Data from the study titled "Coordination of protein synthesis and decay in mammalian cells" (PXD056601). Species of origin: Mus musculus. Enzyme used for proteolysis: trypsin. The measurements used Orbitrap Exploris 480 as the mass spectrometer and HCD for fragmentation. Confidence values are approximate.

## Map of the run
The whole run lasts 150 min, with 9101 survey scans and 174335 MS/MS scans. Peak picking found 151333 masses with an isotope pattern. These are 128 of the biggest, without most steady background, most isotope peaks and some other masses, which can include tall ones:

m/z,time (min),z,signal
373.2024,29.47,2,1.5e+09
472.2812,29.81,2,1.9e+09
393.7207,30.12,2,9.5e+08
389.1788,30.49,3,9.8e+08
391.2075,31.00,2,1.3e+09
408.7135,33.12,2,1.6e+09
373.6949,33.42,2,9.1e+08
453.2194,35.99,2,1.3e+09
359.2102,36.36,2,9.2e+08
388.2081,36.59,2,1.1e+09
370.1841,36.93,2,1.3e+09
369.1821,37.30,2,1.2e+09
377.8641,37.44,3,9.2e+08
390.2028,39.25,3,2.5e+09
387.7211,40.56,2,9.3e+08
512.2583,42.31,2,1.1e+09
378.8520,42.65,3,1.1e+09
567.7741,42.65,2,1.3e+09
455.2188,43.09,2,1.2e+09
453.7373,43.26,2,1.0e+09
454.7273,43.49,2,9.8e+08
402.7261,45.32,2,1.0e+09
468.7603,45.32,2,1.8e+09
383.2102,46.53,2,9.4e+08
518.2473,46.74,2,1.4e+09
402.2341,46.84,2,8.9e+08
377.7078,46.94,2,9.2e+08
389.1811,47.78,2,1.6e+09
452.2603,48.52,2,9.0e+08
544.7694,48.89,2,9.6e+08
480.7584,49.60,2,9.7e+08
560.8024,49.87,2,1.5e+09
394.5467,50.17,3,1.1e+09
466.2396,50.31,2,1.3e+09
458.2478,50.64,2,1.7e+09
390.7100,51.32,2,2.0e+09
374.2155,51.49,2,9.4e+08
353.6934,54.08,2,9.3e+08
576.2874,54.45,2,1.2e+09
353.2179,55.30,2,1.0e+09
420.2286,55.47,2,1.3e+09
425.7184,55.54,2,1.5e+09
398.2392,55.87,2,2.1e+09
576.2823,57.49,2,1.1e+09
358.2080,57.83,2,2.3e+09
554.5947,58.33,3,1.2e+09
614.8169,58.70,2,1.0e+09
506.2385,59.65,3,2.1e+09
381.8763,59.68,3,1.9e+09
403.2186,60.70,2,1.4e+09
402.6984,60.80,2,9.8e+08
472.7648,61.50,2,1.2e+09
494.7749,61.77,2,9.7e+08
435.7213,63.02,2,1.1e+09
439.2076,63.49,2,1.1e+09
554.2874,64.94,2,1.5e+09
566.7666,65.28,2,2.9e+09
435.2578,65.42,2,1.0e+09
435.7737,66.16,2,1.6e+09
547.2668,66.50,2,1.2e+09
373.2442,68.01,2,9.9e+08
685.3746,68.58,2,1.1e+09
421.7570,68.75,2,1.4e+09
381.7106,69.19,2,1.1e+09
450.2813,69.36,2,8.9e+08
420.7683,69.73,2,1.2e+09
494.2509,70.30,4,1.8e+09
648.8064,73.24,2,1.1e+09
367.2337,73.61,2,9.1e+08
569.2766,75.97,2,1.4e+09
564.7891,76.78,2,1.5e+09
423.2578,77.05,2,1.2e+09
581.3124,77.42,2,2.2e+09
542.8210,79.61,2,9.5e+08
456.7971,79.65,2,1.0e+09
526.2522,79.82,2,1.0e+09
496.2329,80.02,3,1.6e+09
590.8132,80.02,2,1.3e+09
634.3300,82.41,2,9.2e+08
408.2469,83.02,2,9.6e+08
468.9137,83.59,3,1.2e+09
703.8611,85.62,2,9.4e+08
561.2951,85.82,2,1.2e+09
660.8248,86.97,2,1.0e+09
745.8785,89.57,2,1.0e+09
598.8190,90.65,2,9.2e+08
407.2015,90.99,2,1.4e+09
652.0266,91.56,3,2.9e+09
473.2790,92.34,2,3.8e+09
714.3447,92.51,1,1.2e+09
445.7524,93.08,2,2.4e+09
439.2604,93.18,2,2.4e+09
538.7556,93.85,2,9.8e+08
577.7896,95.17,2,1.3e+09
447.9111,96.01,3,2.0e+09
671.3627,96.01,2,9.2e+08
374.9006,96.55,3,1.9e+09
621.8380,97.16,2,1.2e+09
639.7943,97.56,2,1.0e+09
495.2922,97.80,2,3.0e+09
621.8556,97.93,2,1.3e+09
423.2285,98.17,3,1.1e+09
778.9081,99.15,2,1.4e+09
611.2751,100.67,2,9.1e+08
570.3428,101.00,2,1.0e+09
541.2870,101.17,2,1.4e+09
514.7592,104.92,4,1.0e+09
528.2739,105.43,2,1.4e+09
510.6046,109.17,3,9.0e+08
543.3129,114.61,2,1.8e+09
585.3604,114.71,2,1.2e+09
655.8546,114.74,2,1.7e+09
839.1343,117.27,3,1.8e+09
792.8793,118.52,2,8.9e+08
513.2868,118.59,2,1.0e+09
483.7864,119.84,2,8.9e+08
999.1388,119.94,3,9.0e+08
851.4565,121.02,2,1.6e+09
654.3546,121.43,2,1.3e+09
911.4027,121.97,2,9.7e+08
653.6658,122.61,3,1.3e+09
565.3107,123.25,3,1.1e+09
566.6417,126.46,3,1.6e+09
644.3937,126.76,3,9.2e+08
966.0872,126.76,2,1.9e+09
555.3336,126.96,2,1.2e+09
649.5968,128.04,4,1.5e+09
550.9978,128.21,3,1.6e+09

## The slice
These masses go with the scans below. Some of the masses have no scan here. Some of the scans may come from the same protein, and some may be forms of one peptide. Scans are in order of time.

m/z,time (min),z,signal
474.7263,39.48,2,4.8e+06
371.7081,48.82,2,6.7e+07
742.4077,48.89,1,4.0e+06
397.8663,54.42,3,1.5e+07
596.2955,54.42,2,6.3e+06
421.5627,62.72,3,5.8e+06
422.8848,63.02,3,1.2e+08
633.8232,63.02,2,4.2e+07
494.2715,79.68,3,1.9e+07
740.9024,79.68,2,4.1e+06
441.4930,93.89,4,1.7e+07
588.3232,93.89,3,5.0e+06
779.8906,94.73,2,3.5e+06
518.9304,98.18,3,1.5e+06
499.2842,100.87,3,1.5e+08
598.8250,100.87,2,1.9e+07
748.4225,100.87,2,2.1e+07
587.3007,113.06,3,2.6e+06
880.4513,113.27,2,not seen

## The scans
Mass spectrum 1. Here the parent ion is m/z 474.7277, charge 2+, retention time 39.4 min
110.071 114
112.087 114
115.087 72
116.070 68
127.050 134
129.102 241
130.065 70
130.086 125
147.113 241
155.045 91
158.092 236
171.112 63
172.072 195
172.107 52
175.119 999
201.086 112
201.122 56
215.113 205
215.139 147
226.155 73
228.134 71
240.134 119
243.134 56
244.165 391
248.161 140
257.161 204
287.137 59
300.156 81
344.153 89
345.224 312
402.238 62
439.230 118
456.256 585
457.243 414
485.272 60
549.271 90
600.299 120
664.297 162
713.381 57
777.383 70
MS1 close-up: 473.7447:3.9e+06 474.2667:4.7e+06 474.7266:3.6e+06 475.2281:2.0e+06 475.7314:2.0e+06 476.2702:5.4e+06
Fragment annotation:
y1	147.11
y2	244.17
y4	402.24
y5	549.27
y6	664.30
y7	777.38
b2	172.07
y1-H2O	129.10
y1-NH3	130.09
y2-H2O	226.16
y5-CH4SO	485.27
y6-CH4SO	600.30
y7-CH4SO	713.38
b2-NH3	155.05
a3	257.16
Candidate sequences:
* GNLDM[Oxidation]SAPK (prob. 99%)

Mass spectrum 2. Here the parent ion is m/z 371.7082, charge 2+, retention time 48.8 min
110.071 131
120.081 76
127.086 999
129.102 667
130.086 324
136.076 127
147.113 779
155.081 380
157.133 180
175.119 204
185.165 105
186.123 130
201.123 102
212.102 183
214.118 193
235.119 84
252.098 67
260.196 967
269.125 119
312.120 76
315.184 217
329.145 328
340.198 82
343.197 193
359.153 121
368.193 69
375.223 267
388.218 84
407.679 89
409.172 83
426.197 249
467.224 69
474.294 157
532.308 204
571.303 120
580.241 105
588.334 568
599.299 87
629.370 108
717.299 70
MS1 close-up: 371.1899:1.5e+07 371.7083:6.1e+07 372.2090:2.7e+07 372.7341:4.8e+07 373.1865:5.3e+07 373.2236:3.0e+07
Fragment annotation:
y1	147.11
y2	260.20
y3	375.22
y4	474.29
y5	588.33
y6^2	343.20
b2	155.08
b3	269.13
b4	368.19
y1-H2O	129.10
y1-NH3	130.09
y5-NH3	571.30
b3-NH3	252.10
a2	127.09
a4	340.20
internal-NV-CO	186.12
internal-PN	212.10
internal-NV	214.12
internal-NVD	329.15
internal-PNVD	426.20
Candidate sequences:
* GPNVDIK (prob. 99%)

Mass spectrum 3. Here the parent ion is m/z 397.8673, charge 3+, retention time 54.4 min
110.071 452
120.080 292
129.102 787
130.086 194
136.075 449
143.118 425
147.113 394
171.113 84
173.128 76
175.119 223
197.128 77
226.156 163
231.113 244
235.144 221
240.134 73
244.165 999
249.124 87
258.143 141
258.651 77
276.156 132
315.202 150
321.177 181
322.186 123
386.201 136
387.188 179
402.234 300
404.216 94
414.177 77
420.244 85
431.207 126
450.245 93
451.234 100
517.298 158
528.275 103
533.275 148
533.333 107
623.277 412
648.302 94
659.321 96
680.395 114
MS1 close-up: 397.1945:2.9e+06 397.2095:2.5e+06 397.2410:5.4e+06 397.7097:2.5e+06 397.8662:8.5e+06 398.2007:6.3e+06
Compared with scan 1, the neutral mass is about 243.14 Da heavier. The peaks in common include that scan's y1, y2 and y4.
Fragment annotation:
y1	147.11
y2	244.17
y3	315.20
y4	402.23
y5	533.28
y6	648.30
b4	431.21
b6	659.32
y1-H2O	129.10
y1-NH3	130.09
y2-H2O	226.16
b4-NH3	414.18
Candidate sequences:
* MKGNLDMSAPK (prob. 99%)

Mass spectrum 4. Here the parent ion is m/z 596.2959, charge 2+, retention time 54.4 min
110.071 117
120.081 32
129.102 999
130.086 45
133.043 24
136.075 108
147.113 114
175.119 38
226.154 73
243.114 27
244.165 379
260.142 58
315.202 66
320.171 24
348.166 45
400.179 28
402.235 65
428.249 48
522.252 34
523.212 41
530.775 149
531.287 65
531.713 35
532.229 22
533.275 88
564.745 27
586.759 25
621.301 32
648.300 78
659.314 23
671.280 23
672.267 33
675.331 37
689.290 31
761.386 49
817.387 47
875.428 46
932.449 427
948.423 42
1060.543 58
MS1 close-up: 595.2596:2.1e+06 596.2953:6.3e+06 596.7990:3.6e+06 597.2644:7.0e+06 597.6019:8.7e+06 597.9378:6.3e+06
The same neutral mass as scan 3, at another charge and at about the same time. The peaks in common include scan 3's b6, y1, y2, y3, y4, y5 and y6.
Fragment annotation:
y1	147.11
y2	244.17
y3	315.20
y4	402.24
y5	533.28
y6	648.30
y7	761.39
y8	875.43
y9	932.45
y10	1060.54
y10^2	530.78
b2	260.14
b6	659.31
b9	948.42
y1-H2O	129.10
y1-NH3	130.09
y2-H2O	226.15
b2-NH3	243.11
internal-GNLD	400.18
Candidate sequences:
* MKGNLDMSAPK (prob. 99%)

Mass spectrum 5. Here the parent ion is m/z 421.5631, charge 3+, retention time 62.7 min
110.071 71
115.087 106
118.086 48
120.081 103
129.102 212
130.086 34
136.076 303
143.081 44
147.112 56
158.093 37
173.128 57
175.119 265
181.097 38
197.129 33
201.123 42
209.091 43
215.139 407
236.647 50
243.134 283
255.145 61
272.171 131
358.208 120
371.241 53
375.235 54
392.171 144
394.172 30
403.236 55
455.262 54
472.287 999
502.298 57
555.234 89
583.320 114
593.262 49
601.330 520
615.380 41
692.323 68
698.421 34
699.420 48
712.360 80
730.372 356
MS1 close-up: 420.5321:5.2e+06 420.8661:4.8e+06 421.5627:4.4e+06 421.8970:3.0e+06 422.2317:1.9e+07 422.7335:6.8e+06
Fragment annotation:
y1	175.12
y2	272.17
y3	371.24
y4	472.29
y4^2	236.65
b6	692.32
y1-NH3	158.09
y2-NH3	255.15
y4-NH3	455.26
imm Y	136.08
Candidate sequences:
* VKGEYDVTVPR (prob. 99%)

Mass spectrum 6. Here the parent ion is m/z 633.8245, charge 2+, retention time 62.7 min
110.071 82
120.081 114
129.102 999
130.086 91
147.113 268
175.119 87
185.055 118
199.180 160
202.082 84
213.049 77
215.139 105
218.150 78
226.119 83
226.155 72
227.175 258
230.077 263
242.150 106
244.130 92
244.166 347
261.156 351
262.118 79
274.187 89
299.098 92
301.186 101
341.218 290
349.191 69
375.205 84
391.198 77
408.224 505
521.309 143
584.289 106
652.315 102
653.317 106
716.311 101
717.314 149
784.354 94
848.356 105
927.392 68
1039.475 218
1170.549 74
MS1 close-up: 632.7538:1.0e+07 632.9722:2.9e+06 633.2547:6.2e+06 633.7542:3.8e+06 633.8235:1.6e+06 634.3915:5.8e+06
Fragment annotation:
y1	147.11
y2	244.17
y3	375.21
y9	1039.48
y10^2	584.29
y1-H2O	129.10
y1-NH3	130.09
y2-H2O	226.16
Candidate sequences:
* VKGEYDVTMPK (prob. 99%)

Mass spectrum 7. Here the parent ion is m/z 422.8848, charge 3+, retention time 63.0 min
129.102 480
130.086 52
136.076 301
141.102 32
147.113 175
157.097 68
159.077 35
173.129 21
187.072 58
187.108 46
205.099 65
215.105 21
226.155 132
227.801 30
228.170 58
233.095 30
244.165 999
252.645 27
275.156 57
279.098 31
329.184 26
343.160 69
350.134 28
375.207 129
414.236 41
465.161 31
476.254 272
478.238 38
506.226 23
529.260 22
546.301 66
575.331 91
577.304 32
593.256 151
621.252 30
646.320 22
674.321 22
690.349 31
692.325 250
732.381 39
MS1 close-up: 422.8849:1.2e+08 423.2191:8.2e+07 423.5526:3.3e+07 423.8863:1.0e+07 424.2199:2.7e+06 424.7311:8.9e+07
Same neutral mass as scan 6, in a different charge state and at about the same time. Shared peaks include that scan's y1, y2 and y3.
Fragment annotation:
y1	147.11
y2	244.17
y3	375.21
y4	476.25
y6	690.35
b2	228.17
b4	414.24
b5	577.30
b6	692.33
y1-H2O	129.10
y1-NH3	130.09
y2-H2O	226.16
b6-H2O	674.32
internal-GE-CO	159.08
internal-GE	187.07
internal-TM-CO	205.10
internal-TM	233.10
internal-YD	279.10
internal-GEY	350.13
internal-GEYD	465.16
imm Y	136.08
Candidate sequences:
* VKGEYDVTMPK (prob. 99%)

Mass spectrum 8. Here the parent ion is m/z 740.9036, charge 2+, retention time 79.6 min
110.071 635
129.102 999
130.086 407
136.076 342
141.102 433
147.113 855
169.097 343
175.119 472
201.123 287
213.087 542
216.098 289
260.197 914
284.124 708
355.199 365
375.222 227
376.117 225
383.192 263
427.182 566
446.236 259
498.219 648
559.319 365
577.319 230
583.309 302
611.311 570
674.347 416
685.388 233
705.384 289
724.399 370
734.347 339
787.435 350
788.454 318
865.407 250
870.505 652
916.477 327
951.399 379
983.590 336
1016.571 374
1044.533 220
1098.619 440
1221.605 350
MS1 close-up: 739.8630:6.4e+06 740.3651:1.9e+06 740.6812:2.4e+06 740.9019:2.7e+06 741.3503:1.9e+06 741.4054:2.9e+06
Compared with scan 2, this peptide measures about 738.39 Da heavier. Shared peaks include scan 2's y1, y2 and y3.
Fragment annotation:
y1	147.11
y2	260.20
y3	375.22
y6	685.39
y8	870.51
y9	983.59
y10	1098.62
y13^2	705.38
b2	169.10
b3	284.12
b4	383.19
b5	498.22
b12	1221.61
y1-H2O	129.10
y1-NH3	130.09
y7-H2O	724.40
a2	141.10
a4	355.20
internal-PD	213.09
internal-PDVD	427.18
Candidate sequences:
* APDVDIKGPNVDIK (prob. 99%)

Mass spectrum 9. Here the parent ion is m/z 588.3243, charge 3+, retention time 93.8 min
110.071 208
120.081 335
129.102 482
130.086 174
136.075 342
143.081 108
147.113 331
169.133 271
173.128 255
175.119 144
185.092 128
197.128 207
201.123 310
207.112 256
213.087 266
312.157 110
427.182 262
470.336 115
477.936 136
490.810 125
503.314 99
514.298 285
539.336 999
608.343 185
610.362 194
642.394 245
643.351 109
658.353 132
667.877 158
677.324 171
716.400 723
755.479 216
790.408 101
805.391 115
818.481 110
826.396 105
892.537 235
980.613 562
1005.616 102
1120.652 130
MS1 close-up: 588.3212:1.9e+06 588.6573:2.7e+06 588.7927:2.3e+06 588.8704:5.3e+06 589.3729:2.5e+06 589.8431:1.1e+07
Fragment annotation:
y1	147.11
y5	514.30
y6	642.39
y7	755.48
y8	892.54
y9	1005.62
y9^2	503.31
y10	1120.65
y11^2	610.36
y12^2	667.88
y13^2	716.40
y13^3	477.94
b2	201.12
y1-H2O	129.10
y1-NH3	130.09
a2	173.13
internal-PDV	312.16
internal-PDVD	427.18
internal-PDVDLH	677.32
imm H	110.07
Candidate sequences:
* ISMPDVDLHLKGPNVK (prob. 99%)

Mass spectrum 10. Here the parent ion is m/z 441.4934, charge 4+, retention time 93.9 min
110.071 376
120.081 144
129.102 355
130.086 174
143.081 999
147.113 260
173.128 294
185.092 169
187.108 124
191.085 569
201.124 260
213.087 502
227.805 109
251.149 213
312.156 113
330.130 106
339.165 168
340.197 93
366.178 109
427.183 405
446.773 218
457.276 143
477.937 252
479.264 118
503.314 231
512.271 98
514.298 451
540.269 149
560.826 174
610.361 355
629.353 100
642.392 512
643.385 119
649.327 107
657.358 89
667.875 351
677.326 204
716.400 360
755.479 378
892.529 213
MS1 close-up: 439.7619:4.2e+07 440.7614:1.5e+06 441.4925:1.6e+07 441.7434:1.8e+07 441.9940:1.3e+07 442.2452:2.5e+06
The same neutral mass as scan 9, in a different charge state and at about the same time. The peaks in common include scan 9's y6, y7, y8, y9^2, y11^2, y12^2, y13^2 and y13^3.
Fragment annotation:
y1	147.11
y4	457.28
y5	514.30
y6	642.39
y7	755.48
y8	892.53
y8^2	446.77
y9^2	503.31
y10^2	560.83
y11^2	610.36
y12^2	667.88
y13^2	716.40
y13^3	477.94
b2	201.12
y1-H2O	129.10
y1-NH3	130.09
a2	173.13
internal-PD-CO	185.09
internal-PD	213.09
internal-LH	251.15
internal-PDV	312.16
internal-DVD	330.13
internal-DLH	366.18
internal-PDVD	427.18
internal-DLHL	479.26
internal-PDVDL	540.27
internal-PDVDLH	677.33
imm H	110.07
Candidate sequences:
* ISMPDVDLHLKGPNVK (prob. 99%)

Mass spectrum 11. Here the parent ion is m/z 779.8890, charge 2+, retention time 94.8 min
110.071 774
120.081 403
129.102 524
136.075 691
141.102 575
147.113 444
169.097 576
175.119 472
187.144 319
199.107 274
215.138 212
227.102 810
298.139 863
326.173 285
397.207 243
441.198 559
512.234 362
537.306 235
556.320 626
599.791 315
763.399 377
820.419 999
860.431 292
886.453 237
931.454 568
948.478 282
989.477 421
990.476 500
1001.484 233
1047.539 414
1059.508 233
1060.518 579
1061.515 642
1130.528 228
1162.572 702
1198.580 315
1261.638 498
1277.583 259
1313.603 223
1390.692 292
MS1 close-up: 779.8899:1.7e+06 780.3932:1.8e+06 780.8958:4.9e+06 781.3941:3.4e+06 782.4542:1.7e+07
Fragment annotation:
y1	147.11
y4	537.31
y6	763.40
y7	820.42
y8	948.48
y9	1047.54
y10	1162.57
y11	1261.64
y12	1390.69
b2	169.10
b3	298.14
b4	397.21
b5	512.23
y1-H2O	129.10
y8-NH3	931.45
a2	141.10
internal-PE-CO	199.11
internal-PE	227.10
internal-PEV	326.17
internal-PEVD	441.20
Candidate sequences:
* APEVDVQGPEW[Trp->Kynurenin]SLK (prob. 85%)
* something unlisted (prob. 15%)

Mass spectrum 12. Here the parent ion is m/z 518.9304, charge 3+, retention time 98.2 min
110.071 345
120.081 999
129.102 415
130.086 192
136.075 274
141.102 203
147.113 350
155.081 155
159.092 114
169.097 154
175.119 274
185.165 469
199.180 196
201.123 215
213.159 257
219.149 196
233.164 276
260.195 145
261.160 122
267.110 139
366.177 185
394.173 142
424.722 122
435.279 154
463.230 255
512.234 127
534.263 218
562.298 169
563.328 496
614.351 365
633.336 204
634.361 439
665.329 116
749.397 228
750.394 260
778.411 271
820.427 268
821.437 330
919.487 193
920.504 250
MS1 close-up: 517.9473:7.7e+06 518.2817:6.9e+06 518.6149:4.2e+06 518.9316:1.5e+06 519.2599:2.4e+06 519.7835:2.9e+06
Compared with scan 11, this peptide measures about 3.99 Da lighter. Recurring here: scan 11's b2, b5 and y1.
Fragment annotation:
y1	147.11
y2	260.20
b2	169.10
b5	512.23
y1-H2O	129.10
y1-NH3	130.09
a2	141.10
imm W	159.09
Candidate sequences:
* APEVDVQGPEWSLK (prob. 90%)
Another precursor seems to contribute: APVEHVVADAGAFLR (3+, m/z 517.95): y1 175.12, b5 534.26, y5 563.33, b6 633.34, y7 749.40, y8 820.43

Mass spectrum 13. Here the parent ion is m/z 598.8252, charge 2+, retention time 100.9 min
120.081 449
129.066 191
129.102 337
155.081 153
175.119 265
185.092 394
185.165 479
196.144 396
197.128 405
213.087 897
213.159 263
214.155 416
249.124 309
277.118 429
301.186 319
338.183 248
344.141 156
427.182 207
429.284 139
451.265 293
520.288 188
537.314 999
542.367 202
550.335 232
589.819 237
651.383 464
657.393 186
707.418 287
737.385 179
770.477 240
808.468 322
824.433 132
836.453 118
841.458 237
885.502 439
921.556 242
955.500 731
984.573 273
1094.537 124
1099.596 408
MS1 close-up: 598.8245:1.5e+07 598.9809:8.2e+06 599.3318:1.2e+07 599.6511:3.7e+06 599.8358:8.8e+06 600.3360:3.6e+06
Fragment annotation:
y3	301.19
y4	429.28
y5	542.37
y6	657.39
y7	770.48
y8	885.50
y9	984.57
y10	1099.60
b2	213.09
b4	427.18
y1-H2O	129.10
a2	185.09
parent-H2O^2	589.82
Candidate sequences:
* PDVDLDLKGPK (prob. 99%)

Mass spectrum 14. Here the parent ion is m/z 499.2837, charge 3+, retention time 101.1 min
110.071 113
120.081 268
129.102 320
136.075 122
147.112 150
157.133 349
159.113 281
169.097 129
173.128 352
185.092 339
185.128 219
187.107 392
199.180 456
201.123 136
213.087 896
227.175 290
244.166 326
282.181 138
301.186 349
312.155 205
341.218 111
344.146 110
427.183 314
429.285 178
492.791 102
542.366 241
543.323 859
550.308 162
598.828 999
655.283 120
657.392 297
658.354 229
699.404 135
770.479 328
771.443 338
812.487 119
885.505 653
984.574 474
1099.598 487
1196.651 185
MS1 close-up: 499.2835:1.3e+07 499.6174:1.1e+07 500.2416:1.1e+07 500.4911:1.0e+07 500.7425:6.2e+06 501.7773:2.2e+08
Compared with scan 13, this peptide measures about 299.19 Da heavier. The two peak together, so the shorter may have broken off the longer in the ion source. Shared peaks include that scan's y3, y4, y5, y6, y7, y8, y9 and y10.
Fragment annotation:
y1	147.11
y2	244.17
y3	301.19
y4	429.29
y5	542.37
y6	657.39
y7	770.48
y8	885.51
y9	984.57
y9^2	492.79
y10	1099.60
y10^2	550.31
y11	1196.65
y11^2	598.83
b2	187.11
y1-H2O	129.10
b2-H2O	169.10
b3-H2O	282.18
a2	159.11
internal-SL-CO	173.13
internal-PD-CO	185.09
internal-SL	201.12
internal-PD	213.09
internal-PDV	312.16
internal-DLD	344.15
internal-PDVD	427.18
Candidate sequences:
* VSLPDVDLDLKGPK (prob. 99%)

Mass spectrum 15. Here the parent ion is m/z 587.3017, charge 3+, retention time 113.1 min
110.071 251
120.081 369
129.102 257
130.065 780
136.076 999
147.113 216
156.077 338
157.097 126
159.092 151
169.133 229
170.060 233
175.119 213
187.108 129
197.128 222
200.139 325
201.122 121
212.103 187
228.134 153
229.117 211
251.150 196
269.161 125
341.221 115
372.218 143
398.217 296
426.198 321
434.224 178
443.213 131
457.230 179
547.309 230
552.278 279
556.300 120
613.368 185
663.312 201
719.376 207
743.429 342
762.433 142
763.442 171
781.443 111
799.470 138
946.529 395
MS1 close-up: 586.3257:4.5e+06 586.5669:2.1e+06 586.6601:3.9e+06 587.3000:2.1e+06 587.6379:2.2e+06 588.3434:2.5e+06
Fragment annotation:
y1	156.08
y2	269.16
y5	552.28
b2	229.12
b4	457.23
b5	556.30
y2-H2O	251.15
y6-NH3	663.31
a2	201.12
imm H	110.07
Candidate sequences:
* LDIDVPNVDVQGPELH (prob. 90%)

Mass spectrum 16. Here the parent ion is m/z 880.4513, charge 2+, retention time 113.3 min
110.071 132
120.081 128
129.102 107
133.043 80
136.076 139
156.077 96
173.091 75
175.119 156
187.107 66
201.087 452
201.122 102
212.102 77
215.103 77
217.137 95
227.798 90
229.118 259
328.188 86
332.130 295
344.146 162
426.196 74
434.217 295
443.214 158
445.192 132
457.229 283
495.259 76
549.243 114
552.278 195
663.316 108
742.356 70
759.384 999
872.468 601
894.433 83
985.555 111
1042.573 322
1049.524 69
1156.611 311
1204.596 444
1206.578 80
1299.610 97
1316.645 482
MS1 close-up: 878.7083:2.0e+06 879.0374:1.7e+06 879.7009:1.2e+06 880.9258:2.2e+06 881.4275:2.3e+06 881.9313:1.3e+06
Same neutral mass as scan 15, at another charge and at about the same time. The peaks in common include scan 15's b2, b4, y1 and y5.
Fragment annotation:
y1	156.08
y4	495.26
y5	552.28
y8	894.43
y11	1204.60
b2	229.12
b4	457.23
y6-NH3	663.32
a2	201.12
internal-IDV	328.19
internal-DID	344.15
internal-DVPN	426.20
internal-DIDV	443.21
imm H	110.07
Candidate sequences:
* LDIDVPNVDVQGPELH (prob. 90%)

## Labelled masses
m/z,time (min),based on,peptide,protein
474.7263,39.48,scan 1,GNLDM[Oxidation]SAPK,Ahnak
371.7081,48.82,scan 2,GPNVDIK,Ahnak
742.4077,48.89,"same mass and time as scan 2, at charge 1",GPNVDIK,Ahnak
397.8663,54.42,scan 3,MKGNLDMSAPK,Ahnak
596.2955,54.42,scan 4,MKGNLDMSAPK,Ahnak
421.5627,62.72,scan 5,VKGEYDVTVPR,Ahnak
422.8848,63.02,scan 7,VKGEYDVTMPK,Ahnak
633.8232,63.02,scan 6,VKGEYDVTMPK,Ahnak
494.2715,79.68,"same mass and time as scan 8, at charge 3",APDVDIKGPNVDIK,Ahnak
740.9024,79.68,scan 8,APDVDIKGPNVDIK,Ahnak
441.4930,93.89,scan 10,ISMPDVDLHLKGPNVK,Ahnak
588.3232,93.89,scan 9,ISMPDVDLHLKGPNVK,Ahnak
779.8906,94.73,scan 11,APEVDVQGPEW[Trp->Kynurenin]SLK,Ahnak
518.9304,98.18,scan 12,APEVDVQGPEWSLK,Ahnak
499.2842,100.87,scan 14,VSLPDVDLDLKGPK,Ahnak
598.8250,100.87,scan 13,PDVDLDLKGPK,Ahnak
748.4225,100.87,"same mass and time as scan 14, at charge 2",VSLPDVDLDLKGPK,Ahnak
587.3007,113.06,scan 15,LDIDVPNVDVQGPELH,Ahnak
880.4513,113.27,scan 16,LDIDVPNVDVQGPELH,Ahnak

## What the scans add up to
- Scans 1, 2, 3, 4, 5, 6, 7, 8, 9, 10, 11, 12, 13, 14, 15 and 16: 11 peptides of AHNAK nucleoprotein (Ahnak, E9Q616). These scans cover residues 817-841, 858-873, 959-969, 1066-1090 and 1097-1124 of its 5656 residues.